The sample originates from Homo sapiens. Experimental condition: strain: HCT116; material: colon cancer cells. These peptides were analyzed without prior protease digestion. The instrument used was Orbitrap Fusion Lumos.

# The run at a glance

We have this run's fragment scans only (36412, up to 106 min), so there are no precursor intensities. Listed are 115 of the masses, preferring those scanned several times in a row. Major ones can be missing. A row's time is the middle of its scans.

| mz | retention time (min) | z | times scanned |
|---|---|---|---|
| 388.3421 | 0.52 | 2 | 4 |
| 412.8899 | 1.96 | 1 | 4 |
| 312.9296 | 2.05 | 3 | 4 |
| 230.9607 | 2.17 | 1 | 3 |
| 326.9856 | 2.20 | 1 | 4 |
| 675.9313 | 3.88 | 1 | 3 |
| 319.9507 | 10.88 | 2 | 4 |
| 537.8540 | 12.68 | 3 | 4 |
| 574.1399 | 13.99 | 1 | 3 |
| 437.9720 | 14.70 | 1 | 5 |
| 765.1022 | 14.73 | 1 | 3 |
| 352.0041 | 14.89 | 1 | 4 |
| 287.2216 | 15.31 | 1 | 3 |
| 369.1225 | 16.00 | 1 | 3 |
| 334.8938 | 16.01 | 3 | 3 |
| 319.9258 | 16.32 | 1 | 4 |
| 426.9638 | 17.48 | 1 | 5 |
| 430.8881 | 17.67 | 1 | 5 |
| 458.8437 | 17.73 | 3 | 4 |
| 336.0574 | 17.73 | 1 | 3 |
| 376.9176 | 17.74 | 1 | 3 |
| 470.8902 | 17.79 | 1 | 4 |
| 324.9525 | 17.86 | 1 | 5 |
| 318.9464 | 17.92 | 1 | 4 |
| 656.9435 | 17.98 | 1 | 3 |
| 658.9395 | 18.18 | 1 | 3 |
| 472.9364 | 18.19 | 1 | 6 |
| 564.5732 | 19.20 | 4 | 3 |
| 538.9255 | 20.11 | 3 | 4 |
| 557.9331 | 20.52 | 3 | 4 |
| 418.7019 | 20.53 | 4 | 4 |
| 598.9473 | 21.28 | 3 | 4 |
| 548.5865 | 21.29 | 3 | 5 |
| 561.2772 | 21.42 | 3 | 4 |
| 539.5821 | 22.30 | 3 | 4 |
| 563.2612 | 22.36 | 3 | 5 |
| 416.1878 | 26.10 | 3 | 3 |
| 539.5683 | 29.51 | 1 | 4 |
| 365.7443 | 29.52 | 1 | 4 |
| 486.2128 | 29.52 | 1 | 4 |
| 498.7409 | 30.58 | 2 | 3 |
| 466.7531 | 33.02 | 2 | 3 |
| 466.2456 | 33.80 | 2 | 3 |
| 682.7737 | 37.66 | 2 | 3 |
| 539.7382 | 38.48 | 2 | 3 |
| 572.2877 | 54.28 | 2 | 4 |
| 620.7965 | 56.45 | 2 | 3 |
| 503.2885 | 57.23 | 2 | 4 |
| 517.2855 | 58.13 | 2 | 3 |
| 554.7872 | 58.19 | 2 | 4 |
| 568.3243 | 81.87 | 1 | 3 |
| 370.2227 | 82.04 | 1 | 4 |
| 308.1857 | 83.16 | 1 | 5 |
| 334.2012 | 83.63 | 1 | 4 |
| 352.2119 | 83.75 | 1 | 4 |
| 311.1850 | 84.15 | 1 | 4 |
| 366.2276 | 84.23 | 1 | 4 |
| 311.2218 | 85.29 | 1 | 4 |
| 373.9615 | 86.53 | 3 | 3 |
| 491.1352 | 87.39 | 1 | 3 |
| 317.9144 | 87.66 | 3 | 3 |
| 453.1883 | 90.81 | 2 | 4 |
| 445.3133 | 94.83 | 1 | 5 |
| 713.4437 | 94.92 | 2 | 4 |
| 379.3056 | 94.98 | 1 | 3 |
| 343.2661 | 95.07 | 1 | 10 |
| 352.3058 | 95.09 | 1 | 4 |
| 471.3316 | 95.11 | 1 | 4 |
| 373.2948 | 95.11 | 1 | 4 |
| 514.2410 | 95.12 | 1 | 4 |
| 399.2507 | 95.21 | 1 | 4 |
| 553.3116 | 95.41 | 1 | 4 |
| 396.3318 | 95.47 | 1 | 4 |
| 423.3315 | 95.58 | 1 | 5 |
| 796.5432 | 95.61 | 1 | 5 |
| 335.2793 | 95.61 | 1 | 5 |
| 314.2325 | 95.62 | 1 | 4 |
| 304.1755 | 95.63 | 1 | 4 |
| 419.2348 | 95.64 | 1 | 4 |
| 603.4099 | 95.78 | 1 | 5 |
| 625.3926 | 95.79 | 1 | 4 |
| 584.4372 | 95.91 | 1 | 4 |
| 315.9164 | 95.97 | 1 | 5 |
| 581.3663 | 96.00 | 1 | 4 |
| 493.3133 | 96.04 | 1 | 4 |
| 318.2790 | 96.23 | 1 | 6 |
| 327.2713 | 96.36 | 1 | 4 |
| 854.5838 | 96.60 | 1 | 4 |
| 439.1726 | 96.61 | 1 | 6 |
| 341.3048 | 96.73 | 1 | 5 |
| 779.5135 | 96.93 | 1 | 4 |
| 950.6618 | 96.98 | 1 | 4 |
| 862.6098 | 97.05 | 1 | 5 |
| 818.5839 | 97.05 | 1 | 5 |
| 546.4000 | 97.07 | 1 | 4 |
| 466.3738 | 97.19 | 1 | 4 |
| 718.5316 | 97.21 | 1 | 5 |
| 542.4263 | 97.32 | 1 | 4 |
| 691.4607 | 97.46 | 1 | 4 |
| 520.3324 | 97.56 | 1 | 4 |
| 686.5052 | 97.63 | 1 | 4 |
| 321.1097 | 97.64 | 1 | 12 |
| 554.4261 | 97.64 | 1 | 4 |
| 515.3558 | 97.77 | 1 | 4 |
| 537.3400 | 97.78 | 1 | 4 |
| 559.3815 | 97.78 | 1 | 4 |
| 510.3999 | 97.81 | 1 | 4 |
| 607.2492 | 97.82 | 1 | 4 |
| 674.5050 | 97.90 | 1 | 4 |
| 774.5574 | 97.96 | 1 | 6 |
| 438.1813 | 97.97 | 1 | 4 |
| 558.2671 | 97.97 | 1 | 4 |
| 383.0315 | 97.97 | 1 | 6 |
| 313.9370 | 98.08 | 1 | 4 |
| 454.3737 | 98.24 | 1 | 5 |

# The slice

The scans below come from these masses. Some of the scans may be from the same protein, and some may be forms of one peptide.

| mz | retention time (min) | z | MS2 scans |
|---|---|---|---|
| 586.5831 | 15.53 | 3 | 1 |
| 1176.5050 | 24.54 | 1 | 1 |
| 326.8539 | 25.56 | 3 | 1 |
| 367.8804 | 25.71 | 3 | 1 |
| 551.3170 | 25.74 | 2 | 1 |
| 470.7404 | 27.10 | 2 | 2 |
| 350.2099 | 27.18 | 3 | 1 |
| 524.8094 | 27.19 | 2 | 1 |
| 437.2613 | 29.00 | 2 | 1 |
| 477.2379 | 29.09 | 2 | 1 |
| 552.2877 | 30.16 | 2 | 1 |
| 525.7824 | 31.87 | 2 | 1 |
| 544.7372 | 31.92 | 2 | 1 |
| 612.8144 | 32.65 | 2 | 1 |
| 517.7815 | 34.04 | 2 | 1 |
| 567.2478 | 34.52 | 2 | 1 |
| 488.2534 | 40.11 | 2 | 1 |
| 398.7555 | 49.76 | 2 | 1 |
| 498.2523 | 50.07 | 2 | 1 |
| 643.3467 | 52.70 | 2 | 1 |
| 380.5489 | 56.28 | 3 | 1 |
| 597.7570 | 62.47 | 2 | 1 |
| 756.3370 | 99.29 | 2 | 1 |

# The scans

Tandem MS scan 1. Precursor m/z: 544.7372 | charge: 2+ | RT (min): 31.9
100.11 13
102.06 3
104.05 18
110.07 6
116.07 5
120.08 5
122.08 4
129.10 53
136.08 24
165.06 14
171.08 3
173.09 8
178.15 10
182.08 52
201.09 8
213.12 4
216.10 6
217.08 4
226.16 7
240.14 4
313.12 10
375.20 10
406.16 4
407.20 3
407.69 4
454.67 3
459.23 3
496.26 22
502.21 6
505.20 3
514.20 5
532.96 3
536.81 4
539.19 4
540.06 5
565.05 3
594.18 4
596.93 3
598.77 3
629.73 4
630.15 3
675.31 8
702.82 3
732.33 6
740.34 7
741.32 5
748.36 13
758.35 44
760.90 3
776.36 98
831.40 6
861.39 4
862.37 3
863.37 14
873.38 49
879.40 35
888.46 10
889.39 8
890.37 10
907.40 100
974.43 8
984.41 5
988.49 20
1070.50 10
Peak assignments: 182.08 (y1 +Y); 313.12 (y2 +M); 873.38 (y7); 974.43 (y8 +T); 216.10 (b2 +NT); 459.23 (b4 +SR); 675.31 (b6 +ES); 776.36 (b7 +T); 907.40 (b8 +M); 758.35 (b7-H2O); 889.39 (b8-H2O); 890.37 (b8-NH3); 748.36 (a7); 879.40 (a8); 217.08 (ES internal); 102.06 (imm E); 104.05 (imm M); 136.08 (imm Y)
What it could be:
- NTSRESTMY: secure, 99%
Source protein: Protein RCC2 (RCC2, Q9P258)

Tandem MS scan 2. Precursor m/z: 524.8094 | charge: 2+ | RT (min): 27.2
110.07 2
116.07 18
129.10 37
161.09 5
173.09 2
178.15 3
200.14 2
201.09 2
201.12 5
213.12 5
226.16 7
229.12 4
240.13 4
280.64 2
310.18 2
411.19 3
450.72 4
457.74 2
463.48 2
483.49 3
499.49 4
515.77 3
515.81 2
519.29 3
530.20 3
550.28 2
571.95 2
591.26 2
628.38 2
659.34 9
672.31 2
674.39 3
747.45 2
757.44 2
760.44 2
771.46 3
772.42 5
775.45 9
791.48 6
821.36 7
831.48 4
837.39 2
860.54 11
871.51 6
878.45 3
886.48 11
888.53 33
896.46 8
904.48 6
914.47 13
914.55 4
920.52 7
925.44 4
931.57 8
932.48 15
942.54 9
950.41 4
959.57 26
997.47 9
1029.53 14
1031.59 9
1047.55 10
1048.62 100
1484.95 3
Peak assignments: 161.09 (y2 +AA); 791.48 (y7); 920.52 (y8 +E); 628.38 (b5); 775.45 (b6 +F); 888.53 (b7 +I); 959.57 (b8 +A); 240.13 (b2-H2O); 757.44 (b6-H2O); 871.51 (b7-NH3); 942.54 (b8-NH3); 747.45 (a6); 860.54 (a7); 931.57 (a8); 515.81 (prec-H2O++); 1048.62 (prec)
What it could be:
- KEKNKFIAA: secure, 98%
Source protein: Receptor-type tyrosine-protein phosphatase epsilon (PTPRE, P23469)

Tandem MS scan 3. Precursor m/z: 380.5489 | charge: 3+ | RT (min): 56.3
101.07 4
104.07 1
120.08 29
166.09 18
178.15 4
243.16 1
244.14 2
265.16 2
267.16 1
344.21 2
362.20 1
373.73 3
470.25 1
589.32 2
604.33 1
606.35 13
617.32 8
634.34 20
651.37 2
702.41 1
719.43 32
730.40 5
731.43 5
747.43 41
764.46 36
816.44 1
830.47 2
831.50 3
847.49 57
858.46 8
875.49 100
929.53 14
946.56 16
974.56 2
Peak assignments: 166.09 (y1 +F); 265.16 (y2 +V); 244.14 (b4++); 634.34 (b5 +F); 747.43 (b6 +L); 875.49 (b7 +Q); 974.56 (b8 +V); 470.25 (b4-NH3); 617.32 (b5-NH3); 730.40 (b6-NH3); 858.46 (b7-NH3); 606.35 (a5); 719.43 (a6); 847.49 (a7); 946.56 (a8); 101.07 (imm Q); 120.08 (imm F)
What it could be:
- RRSSFLQVF: secure, 99%
Source protein: Protein transport protein Sec23A (SEC23A, Q15436)

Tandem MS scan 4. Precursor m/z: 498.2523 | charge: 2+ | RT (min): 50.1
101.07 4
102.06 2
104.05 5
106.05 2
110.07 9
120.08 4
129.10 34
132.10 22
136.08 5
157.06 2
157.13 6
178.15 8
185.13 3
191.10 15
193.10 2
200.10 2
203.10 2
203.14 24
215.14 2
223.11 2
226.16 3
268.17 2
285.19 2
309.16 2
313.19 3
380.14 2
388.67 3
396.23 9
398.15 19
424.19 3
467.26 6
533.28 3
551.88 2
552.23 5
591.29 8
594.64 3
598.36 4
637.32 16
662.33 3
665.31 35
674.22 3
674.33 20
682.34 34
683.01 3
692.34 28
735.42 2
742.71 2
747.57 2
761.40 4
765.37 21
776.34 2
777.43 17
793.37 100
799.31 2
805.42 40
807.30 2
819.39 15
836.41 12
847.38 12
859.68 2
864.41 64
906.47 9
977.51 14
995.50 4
Peak assignments: 132.10 (y1 +I); 203.14 (y2 +A); 598.36 (y6); 735.42 (y7 +H); 398.15 (b3 +MEH); 552.23 (b5 +PG); 665.31 (b6 +L); 793.37 (b7 +Q); 864.41 (b8 +A); 185.13 (y2-H2O); 313.19 (y3-H2O); 380.14 (b3-H2O); 776.34 (b7-NH3); 388.67 (b7-NH3++); 847.38 (b8-NH3); 424.19 (b8-NH3++); 637.32 (a6); 765.37 (a7); 836.41 (a8); 995.50 (prec); 200.10 (QA internal); 268.17 (PGL internal); 396.23 (PGLQ internal); 467.26 (PGLQA internal); 101.07 (imm Q); 102.06 (imm E); 104.05 (imm M); 110.07 (imm H)
What it could be:
- MEHPGLQAI: secure, 99%
Source protein: TELO2-interacting protein 1 homolog (TTI1, O43156)

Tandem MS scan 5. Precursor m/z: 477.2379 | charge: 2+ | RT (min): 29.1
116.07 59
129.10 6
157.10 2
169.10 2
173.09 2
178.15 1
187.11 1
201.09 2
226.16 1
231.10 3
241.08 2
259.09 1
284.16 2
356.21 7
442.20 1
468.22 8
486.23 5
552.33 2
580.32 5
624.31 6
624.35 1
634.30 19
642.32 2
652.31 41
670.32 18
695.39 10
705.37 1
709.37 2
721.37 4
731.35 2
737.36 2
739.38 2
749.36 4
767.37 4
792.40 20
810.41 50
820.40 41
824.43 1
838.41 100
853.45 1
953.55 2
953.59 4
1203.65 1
Peak assignments: 116.07 (y1 +P); 187.11 (y2 +A); 284.16 (y3 +P); 624.35 (y6 +RPS); 695.39 (y7 +A); 824.43 (y8 +E); 259.09 (b2 +EE); 486.23 (b4 +AR); 670.32 (b6 +PS); 767.37 (b7 +P); 838.41 (b8 +A); 169.10 (y2-H2O); 241.08 (b2-H2O); 468.22 (b4-H2O); 652.31 (b6-H2O); 749.36 (b7-H2O); 820.40 (b8-H2O); 231.10 (a2); 642.32 (a6); 739.38 (a7); 810.41 (a8); 173.09 (EA-CO internal); 201.09 (EA internal)
What it could be:
- EEARPSPAP: secure, 99%
Source protein: TBC1 domain family member 10B (TBC1D10B, Q4KMP7)

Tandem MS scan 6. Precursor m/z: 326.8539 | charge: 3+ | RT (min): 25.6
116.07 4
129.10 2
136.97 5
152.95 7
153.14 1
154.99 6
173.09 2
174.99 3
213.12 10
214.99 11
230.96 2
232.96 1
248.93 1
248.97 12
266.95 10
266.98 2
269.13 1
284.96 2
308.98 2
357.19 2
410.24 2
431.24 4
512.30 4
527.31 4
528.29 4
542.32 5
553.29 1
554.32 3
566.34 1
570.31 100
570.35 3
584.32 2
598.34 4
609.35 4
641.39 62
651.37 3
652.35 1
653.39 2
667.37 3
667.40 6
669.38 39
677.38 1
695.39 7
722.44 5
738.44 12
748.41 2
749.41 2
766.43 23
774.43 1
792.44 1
Peak assignments: 116.07 (y1 +P); 213.12 (y2 +P); 357.19 (b3 +AER); 570.31 (b5 +GR); 669.38 (b6 +V); 553.29 (b5-NH3); 651.37 (b6-H2O); 652.35 (b6-NH3); 749.41 (b7-NH3); 173.09 (a2); 542.32 (a5); 641.39 (a6)
What it could be:
- AERGRVPPP: secure, 98%
Source protein: Suppressor APC domain-containing protein 2 (SAPCD2, Q86UD0)

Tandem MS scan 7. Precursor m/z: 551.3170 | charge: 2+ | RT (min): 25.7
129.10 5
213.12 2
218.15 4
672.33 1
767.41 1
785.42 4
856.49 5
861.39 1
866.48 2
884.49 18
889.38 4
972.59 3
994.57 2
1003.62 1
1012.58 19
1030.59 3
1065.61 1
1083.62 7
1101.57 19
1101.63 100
Peak assignments: 218.15 (y2 +KA); 972.59 (y8); 672.33 (b5); 785.42 (b6 +L); 884.49 (b7 +V); 1012.58 (b8 +K); 767.41 (b6-H2O); 866.48 (b7-H2O); 994.57 (b8-H2O); 856.49 (a7); 1101.63 (prec)
What it could be:
- EEREKLVKA: secure, 99%
Source protein: T-complex protein 1 subunit zeta (CCT6A, P40227)

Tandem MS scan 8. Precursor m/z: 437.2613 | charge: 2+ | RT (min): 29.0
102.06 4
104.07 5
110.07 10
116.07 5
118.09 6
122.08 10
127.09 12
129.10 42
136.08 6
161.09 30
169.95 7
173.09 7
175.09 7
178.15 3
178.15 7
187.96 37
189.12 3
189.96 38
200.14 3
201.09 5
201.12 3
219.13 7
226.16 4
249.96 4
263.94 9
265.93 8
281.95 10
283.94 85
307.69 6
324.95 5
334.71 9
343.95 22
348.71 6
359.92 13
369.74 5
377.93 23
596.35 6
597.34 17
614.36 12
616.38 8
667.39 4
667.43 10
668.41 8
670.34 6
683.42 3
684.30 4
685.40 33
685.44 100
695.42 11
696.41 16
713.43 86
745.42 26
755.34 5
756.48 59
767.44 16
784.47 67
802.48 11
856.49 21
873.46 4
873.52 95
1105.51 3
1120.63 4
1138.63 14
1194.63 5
Peak assignments: 161.09 (y2 +AA); 616.38 (y6); 745.42 (y7 +E); 614.36 (b5); 307.69 (b5++); 713.43 (b6 +V); 784.47 (b7 +A); 596.35 (b5-H2O); 597.34 (b5-NH3); 695.42 (b6-H2O); 696.41 (b6-NH3); 348.71 (b6-NH3++); 767.44 (b7-NH3); 685.44 (a6); 756.48 (a7); 873.52 (prec); 102.06 (imm E)
What it could be:
- KERISVAA: probable, 90%
- KEIRSVAA: outside chance, 5%
More than one sequence is compatible with the scan.
Source protein: Proteasome subunit beta type-5 (PSMB5, P28074)

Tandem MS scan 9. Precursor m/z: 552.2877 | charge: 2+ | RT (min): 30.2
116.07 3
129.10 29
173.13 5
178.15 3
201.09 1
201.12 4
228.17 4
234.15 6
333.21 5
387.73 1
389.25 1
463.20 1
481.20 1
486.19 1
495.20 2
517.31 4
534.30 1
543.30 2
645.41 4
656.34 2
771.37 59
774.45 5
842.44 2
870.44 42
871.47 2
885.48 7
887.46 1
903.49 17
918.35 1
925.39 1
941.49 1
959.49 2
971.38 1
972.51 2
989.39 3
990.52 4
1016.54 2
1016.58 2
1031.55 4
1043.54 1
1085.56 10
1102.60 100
Peak assignments: 234.15 (y2 +KS); 333.21 (y3 +V); 903.49 (y8); 201.09 (b2 +AE); 656.34 (b6); 771.37 (b7 +D); 870.44 (b8 +V); 885.48 (y8-H2O); 842.44 (a8)
What it could be:
- AERDLADVKS: probable, 90%
Source protein: Transcription factor 7-like 2 (TCF7L2, Q9NQB0)

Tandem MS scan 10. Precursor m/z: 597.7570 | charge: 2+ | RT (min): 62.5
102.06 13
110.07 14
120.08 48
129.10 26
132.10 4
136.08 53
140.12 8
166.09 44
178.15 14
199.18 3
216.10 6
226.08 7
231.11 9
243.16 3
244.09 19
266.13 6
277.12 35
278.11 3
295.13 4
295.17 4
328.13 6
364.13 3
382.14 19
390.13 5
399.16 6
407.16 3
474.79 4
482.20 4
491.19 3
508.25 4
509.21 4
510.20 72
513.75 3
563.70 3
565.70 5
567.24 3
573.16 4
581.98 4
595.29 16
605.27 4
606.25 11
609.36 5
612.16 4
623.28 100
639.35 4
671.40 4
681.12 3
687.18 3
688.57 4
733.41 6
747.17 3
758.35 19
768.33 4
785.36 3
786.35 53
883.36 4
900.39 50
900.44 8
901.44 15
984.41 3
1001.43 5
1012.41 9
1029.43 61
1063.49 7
Peak assignments: 166.09 (y1 +F); 295.13 (y2 +E); 382.14 (b3 +DEH); 510.20 (b4 +Q); 623.28 (b5 +L); 786.35 (b6 +Y); 900.39 (b7 +N); 1029.43 (b8 +E); 277.12 (y2-H2O); 364.13 (b3-H2O); 605.27 (b5-H2O); 606.25 (b5-NH3); 768.33 (b6-H2O); 883.36 (b7-NH3); 1012.41 (b8-NH3); 482.20 (a4); 595.29 (a5); 758.35 (a6); 1001.43 (a8); 216.10 (NE-CO internal); 226.08 (NE-H2O internal); 244.09 (NE internal); 266.13 (HQ internal); 278.11 (YN internal); 407.16 (YNE internal); 508.25 (EHQL internal); 102.06 (imm E); 110.07 (imm H); 120.08 (imm F); 136.08 (imm Y)
What it could be:
- DEHQLYNEF: secure, 99%
Source protein: Conserved oligomeric Golgi complex subunit 3 (COG3, Q96JB2)

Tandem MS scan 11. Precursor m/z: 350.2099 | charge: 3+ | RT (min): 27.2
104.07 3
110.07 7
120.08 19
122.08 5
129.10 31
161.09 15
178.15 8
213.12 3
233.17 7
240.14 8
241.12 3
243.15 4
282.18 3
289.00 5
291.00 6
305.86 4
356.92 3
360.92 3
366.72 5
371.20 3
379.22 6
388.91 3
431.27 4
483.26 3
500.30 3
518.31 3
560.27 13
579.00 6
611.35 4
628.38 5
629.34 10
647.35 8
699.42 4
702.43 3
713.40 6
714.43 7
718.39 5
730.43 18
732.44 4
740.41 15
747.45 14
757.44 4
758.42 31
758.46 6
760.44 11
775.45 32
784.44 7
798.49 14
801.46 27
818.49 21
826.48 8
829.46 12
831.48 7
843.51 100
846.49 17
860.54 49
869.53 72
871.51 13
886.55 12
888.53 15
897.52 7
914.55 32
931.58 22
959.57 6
The same neutral mass as scan 2, in a different charge state and at about the same time. The peaks in common include that scan's b5, b6, b7, b8 and y2.
Peak assignments: 161.09 (y2 +AA); 628.38 (b5); 775.45 (b6 +F); 888.53 (b7 +I); 959.57 (b8 +A); 240.14 (b2-H2O); 241.12 (b2-NH3); 483.26 (b4-NH3); 611.35 (b5-NH3); 757.44 (b6-H2O); 758.42 (b6-NH3); 379.22 (b6-H2O++); 871.51 (b7-NH3); 747.45 (a6); 860.54 (a7); 931.58 (a8); 518.31 (KNKF internal); 120.08 (imm F)
What it could be:
- KEKNKFIAA: secure, 99%
Source protein: Receptor-type tyrosine-protein phosphatase epsilon (PTPRE, P23469)

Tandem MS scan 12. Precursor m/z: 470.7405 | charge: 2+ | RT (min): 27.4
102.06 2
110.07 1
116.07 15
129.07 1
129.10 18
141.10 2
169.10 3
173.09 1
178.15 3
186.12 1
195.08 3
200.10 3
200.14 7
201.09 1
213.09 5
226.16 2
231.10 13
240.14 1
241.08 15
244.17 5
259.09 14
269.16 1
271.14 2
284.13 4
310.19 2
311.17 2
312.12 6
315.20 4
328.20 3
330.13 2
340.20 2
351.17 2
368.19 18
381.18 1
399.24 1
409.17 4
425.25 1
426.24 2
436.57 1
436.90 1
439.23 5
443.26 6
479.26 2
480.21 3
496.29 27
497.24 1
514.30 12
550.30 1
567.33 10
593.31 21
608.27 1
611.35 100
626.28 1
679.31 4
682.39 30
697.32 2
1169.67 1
Peak assignments: 116.07 (y1 +P); 244.17 (y2 +K); 315.20 (y3 +A); 443.26 (y4 +Q); 514.30 (y5 +A); 611.35 (y6 +P); 682.39 (y7 +A); 259.09 (b2 +EE); 330.13 (b3 +A); 626.28 (b6 +PAQ); 697.32 (b7 +A); 226.16 (y2-H2O); 425.25 (y4-H2O); 426.24 (y4-NH3); 241.08 (b2-H2O); 312.12 (b3-H2O); 409.17 (b4-H2O); 480.21 (b5-H2O); 608.27 (b6-H2O); 679.31 (b7-H2O); 102.06 (a1); 231.10 (a2); 141.10 (AP-CO internal); 169.10 (AP internal); 173.09 (EA-CO internal); 200.10 (AQ internal); 200.14 (AK internal); 201.09 (EA internal); 240.14 (APA internal); 271.14 (AQA internal); 328.20 (QAK internal); 368.19 (APAQ internal); 399.24 (AQAK internal); 496.29 (PAQAK internal)
What it could be:
- EEAPAQAKP: secure, 99%
Source protein: Treacle protein (TCOF1, Q13428)

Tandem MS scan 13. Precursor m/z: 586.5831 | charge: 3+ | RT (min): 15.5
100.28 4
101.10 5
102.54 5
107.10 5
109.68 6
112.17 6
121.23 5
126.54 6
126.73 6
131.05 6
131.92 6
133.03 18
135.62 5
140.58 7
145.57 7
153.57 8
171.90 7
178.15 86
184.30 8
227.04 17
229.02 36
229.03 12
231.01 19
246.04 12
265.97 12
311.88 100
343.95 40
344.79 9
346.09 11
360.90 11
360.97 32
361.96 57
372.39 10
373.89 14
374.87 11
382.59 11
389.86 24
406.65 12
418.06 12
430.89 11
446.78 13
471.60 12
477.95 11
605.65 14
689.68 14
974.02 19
Peak assignments: no assignments
What it could be: no reliable match

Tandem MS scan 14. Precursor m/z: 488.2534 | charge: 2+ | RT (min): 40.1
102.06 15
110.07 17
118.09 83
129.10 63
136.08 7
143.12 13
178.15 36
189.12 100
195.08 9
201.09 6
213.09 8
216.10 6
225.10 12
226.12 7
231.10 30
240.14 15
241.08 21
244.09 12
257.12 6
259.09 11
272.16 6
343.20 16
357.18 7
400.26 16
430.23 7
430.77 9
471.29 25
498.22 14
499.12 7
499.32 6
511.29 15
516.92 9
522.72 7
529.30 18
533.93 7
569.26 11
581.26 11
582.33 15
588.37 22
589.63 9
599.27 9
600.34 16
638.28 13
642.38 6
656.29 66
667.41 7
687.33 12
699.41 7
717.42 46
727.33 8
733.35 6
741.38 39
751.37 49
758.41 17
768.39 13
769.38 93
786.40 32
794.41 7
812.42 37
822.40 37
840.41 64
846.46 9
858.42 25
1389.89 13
Peak assignments: 118.09 (y1 +V); 189.12 (y2 +A); 588.37 (y6); 717.42 (y7 +E); 846.46 (y8 +E); 259.09 (b2 +EE); 858.42 (b8); 699.41 (y7-H2O); 241.08 (b2-H2O); 498.22 (b4-H2O); 599.27 (b5-H2O); 656.29 (b6-H2O); 769.38 (b7-H2O); 840.41 (b8-H2O); 102.06 (a1); 231.10 (a2); 272.16 (TGL internal); 343.20 (TGLA internal); 400.26 (KTGL internal)
What it could be:
- EEEKTGLAV: secure, 99%
Source protein: Treacle protein (TCOF1, Q13428)

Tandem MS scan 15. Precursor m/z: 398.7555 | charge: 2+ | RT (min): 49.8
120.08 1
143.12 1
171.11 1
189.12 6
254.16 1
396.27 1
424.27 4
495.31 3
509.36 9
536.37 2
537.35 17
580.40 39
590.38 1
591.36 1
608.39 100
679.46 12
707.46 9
Peak assignments: 189.12 (y2 +VA); 254.16 (b2 +PR); 424.27 (b4 +GL); 537.35 (b5 +L); 608.39 (b6 +A); 707.46 (b7 +V); 171.11 (y2-H2O); 590.38 (b6-H2O); 591.36 (b6-NH3); 396.27 (a4); 509.36 (a5); 580.40 (a6); 679.46 (a7)
What it could be:
- PRGLLAVA: probable, 90%
Source protein: Translocon-associated protein subunit alpha (SSR1, P43307)

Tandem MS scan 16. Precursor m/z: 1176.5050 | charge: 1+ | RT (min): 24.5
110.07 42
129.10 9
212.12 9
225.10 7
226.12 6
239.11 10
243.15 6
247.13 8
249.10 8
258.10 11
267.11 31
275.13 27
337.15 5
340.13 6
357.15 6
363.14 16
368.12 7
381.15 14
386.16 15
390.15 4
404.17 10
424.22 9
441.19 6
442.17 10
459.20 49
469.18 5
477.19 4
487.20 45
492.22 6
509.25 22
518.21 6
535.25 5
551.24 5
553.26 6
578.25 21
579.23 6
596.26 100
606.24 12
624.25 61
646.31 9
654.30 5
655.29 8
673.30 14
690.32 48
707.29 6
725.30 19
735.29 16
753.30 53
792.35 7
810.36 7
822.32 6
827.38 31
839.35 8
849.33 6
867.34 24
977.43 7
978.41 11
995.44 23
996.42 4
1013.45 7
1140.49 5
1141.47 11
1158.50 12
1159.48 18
Peak assignments: 424.22 (y3 +NKY); 553.26 (y4 +E); 690.32 (y5 +H); 827.38 (y6 +H); 487.20 (b4); 624.25 (b5 +H); 753.30 (b6 +E); 867.34 (b7 +N); 995.44 (b8 +K); 535.25 (y4-H2O); 673.30 (y5-NH3); 810.36 (y6-NH3); 469.18 (b4-H2O); 606.24 (b5-H2O); 735.29 (b6-H2O); 849.33 (b7-H2O); 977.43 (b8-H2O); 978.41 (b8-NH3); 459.20 (a4); 596.26 (a5); 725.30 (a6); 839.35 (a7); 1158.50 (prec-H2O); 1159.48 (prec-NH3); 239.11 (HE-CO internal); 243.15 (NK internal); 247.13 (HH-CO internal); 249.10 (HE-H2O internal); 267.11 (HE internal); 275.13 (HH internal); 340.13 (SDH internal); 363.14 (HEN-H2O internal); 381.15 (HEN internal); 386.16 (HHE-H2O internal); 390.15 (DHH internal); 404.17 (HHE internal); 477.19 (SDHH internal); 509.25 (HENK internal); 518.21 (HHEN internal); 110.07 (imm H)
What it could be:
- FSDHHENKY: secure, 99%
Source protein: Short transient receptor potential channel 4-associated protein (TRPC4AP, Q8TEL6)

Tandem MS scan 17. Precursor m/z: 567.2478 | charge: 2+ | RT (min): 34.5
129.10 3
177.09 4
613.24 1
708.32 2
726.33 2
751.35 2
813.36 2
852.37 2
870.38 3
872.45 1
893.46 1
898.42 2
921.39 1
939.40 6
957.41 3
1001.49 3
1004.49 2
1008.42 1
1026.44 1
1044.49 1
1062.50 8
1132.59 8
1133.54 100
Peak assignments: 177.09 (y2 +SA); 613.24 (b5); 726.33 (b6 +I); 813.36 (b7 +S); 870.38 (b8 +G); 957.41 (b9 +S); 708.32 (b6-H2O); 852.37 (b8-H2O); 939.40 (b9-H2O); 1026.44 (b10-H2O)
What it could be:
- QEHMSISGSSA: secure, 99%
Source protein: Poly(U)-binding-splicing factor PUF60 (PUF60, Q9UHX1)

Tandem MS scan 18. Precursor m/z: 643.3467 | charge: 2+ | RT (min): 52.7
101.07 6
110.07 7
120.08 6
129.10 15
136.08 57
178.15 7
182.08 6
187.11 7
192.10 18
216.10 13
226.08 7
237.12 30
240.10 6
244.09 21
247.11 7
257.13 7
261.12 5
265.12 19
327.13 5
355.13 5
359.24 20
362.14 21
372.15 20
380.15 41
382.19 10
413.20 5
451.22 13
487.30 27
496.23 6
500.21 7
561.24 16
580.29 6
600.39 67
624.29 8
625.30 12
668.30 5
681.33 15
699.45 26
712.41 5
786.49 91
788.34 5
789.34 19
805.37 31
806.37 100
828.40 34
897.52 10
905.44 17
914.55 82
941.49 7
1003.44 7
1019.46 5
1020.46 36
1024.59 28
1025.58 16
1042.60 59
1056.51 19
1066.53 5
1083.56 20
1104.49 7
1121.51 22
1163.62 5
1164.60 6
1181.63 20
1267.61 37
Peak assignments: 359.24 (y3 +RIA); 487.30 (y4 +Q); 600.39 (y5 +L); 699.45 (y6 +V); 786.49 (y7 +S); 914.55 (y8 +Q); 1042.60 (y9 +Q); 244.09 (b2 +NE); 372.15 (b3 +Q); 500.21 (b4 +Q); 1083.56 (b9); 897.52 (y8-NH3); 1024.59 (y9-H2O); 1025.58 (y9-NH3); 226.08 (b2-H2O); 355.13 (b3-NH3); 668.30 (b6-H2O); 1066.53 (b9-NH3); 216.10 (a2); 187.11 (SV internal); 257.13 (QQ internal); 101.07 (imm Q)
What it could be:
- NEQQSVLQRIA: secure, 99%
Source protein: Structural maintenance of chromosomes protein 1A (SMC1A, Q14683)
Apparently also in the isolation window: YTDVPFHNQY, 2+, precursor 642.29. Ions: 182.08 (y1); 265.12 (b2); 380.15 (b3); 561.24 (y4); 805.37 (y6); 1019.46 (y8)

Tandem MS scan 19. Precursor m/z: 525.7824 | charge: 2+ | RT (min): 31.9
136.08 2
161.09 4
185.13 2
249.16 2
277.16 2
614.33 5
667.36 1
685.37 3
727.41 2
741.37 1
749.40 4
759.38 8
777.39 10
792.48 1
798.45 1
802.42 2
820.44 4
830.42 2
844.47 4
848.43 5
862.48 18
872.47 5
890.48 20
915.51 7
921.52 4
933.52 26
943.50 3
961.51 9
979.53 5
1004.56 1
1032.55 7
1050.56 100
Peak assignments: 161.09 (y2 +AA); 792.48 (y7); 921.52 (y8 +E); 614.33 (b5); 777.39 (b6 +Y); 890.48 (b7 +L); 961.51 (b8 +A); 759.38 (b6-H2O); 872.47 (b7-H2O); 943.50 (b8-H2O); 749.40 (a6); 862.48 (a7); 933.52 (a8); 1050.56 (prec); 136.08 (imm Y)
What it could be:
- EERAKYLAA: secure, 99%
Source protein: MAP7 domain-containing protein 1 (MAP7D1, Q3KQU3)

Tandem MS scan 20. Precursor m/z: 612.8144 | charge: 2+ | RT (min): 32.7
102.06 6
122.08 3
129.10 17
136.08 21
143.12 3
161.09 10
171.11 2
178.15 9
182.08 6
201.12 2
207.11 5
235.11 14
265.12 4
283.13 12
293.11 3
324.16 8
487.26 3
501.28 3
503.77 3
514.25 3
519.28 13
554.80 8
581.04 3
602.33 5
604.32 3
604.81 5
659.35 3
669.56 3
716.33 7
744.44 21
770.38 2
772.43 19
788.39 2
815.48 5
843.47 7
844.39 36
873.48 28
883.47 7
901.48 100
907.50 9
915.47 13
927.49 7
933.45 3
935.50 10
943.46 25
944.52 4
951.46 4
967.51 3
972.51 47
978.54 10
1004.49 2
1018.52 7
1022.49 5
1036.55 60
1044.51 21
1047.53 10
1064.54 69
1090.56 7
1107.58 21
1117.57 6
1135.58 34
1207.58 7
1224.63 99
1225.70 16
Peak assignments: 161.09 (y2 +AA); 324.16 (y3 +Y); 501.28 (b4); 602.33 (b5 +T); 659.35 (b6 +G); 772.43 (b7 +L); 901.48 (b8 +E); 1064.54 (b9 +Y); 1135.58 (b10 +A); 883.47 (b8-H2O); 1117.57 (b10-H2O); 744.44 (a7); 873.48 (a8); 1036.55 (a9); 1107.58 (a10); 1224.63 (prec); 102.06 (imm E); 136.08 (imm Y)
What it could be:
- REKSTGLEYAA: secure, 99%
Source protein: Death-associated protein kinase 2 (DAPK2, Q9UIK4)

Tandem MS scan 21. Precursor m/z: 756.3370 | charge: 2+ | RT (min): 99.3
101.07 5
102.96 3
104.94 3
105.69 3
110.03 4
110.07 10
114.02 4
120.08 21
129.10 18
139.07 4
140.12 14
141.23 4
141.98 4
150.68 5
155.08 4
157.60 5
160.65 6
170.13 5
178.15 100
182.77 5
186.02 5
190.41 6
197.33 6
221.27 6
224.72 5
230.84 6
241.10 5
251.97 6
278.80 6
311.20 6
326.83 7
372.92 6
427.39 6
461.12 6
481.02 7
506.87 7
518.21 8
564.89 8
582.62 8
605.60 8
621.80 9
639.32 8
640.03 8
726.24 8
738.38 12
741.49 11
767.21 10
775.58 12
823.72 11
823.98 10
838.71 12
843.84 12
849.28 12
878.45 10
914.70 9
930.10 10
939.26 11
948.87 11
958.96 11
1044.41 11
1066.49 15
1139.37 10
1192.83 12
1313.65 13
Peak assignments: no assignments
What it could be: no confident match

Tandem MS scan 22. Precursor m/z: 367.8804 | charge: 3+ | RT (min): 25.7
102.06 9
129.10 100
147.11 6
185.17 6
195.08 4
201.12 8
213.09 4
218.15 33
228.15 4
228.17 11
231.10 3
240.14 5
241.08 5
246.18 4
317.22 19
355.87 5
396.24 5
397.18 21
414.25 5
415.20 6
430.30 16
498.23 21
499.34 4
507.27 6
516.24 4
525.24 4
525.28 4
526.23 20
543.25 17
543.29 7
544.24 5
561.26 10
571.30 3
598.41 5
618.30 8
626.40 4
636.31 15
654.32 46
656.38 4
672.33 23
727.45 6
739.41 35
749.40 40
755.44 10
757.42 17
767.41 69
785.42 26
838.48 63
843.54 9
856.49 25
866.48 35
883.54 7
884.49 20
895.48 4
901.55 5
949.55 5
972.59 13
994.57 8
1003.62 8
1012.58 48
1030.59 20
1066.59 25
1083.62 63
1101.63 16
The same neutral mass as scan 7, at another charge and at about the same time. Shared peaks include scan 7's b5, b6, b7, b8, y2 and y8.
Peak assignments: 218.15 (y2 +KA); 317.22 (y3 +V); 430.30 (y4 +L); 843.54 (y7 +REK); 972.59 (y8 +E); 415.20 (b3 +EER); 544.24 (b4 +E); 672.33 (b5 +K); 785.42 (b6 +L); 884.49 (b7 +V); 1012.58 (b8 +K); 201.12 (y2-NH3); 241.08 (b2-H2O); 397.18 (b3-H2O); 526.23 (b4-H2O); 654.32 (b5-H2O); 767.41 (b6-H2O); 866.48 (b7-H2O); 994.57 (b8-H2O); 102.06 (a1); 231.10 (a2); 516.24 (a4); 757.42 (a6); 856.49 (a7); 1101.63 (prec); 228.17 (VK internal); 396.24 (REK-H2O internal); 414.25 (REK internal); 543.29 (EREK internal)
What it could be:
- EEREKLVKA: secure, 99%
Source protein: T-complex protein 1 subunit zeta (CCT6A, P40227)

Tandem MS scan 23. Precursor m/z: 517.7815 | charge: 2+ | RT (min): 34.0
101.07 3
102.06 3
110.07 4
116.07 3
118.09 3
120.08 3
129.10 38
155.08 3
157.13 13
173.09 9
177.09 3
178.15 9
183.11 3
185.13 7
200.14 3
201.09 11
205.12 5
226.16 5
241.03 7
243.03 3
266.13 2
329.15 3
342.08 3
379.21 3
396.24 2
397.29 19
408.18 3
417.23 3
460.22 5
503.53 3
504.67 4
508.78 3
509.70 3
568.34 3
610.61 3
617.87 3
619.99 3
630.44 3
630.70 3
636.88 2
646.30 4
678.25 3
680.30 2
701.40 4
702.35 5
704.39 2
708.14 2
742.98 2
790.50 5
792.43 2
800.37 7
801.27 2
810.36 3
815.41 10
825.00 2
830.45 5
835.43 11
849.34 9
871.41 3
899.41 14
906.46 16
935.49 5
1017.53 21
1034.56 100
Peak assignments: 118.09 (y1 +V); 205.12 (y2 +S); 704.39 (y6); 835.43 (y7 +M); 906.46 (y8 +A); 200.14 (b2 +KA); 460.22 (b4 +ME); 701.40 (b6 +KL); 830.45 (b7 +E); 183.11 (b2-NH3); 508.78 (prec-H2O++); 1034.56 (prec); 102.06 (imm E)
What it could be:
- KAMEKLESV: probable, 90%
Source protein: Structural maintenance of chromosomes protein 1A (SMC1A, Q14683)

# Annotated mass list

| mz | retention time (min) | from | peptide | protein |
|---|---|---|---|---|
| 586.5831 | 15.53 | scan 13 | unknown | - |
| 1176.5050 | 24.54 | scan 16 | FSDHHENKY | TRPC4AP |
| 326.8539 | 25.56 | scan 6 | AERGRVPPP | SAPCD2 |
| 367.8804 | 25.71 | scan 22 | EEREKLVKA | CCT6A |
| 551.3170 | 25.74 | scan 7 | EEREKLVKA | CCT6A |
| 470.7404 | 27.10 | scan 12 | EEAPAQAKP | TCOF1 |
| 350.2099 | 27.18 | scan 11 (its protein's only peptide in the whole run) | KEKNKFIAA | PTPRE (rests on one peptide) |
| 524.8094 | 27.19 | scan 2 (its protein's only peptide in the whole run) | KEKNKFIAA | PTPRE (rests on one peptide) |
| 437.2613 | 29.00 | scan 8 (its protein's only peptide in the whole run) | KERISVAA | PSMB5 (rests on one peptide) |
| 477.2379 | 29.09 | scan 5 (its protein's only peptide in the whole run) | EEARPSPAP | TBC1D10B (rests on one peptide) |
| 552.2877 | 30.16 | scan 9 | AERDLADVKS | TCF7L2 |
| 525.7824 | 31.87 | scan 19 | EERAKYLAA | MAP7D1 |
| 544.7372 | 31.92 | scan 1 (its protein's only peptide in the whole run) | NTSRESTMY | RCC2 (rests on one peptide) |
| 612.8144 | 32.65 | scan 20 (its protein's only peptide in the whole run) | REKSTGLEYAA | DAPK2 (rests on one peptide) |
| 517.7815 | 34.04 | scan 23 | KAMEKLESV | SMC1A |
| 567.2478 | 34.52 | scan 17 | QEHMSISGSSA | PUF60 |
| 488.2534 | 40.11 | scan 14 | EEEKTGLAV | TCOF1 |
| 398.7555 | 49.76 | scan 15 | PRGLLAVA | SSR1 |
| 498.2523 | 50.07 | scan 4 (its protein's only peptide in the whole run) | MEHPGLQAI | TTI1 (rests on one peptide) |
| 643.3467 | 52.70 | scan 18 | NEQQSVLQRIA | SMC1A |
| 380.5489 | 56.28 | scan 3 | RRSSFLQVF | SEC23A |
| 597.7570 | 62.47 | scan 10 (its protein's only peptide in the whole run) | DEHQLYNEF | COG3 (rests on one peptide) |
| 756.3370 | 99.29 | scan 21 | unknown | - |

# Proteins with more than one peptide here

- Scans 12 and 14: 2 peptides of Treacle protein (TCOF1, Q13428). These scans cover residues 421-429 and 702-710 of its 1488 residues.
- Scans 18 and 23: 2 peptides of Structural maintenance of chromosomes protein 1A (SMC1A, Q14683). These scans cover residues 1011-1021 and 1026-1034 of its 1233 residues.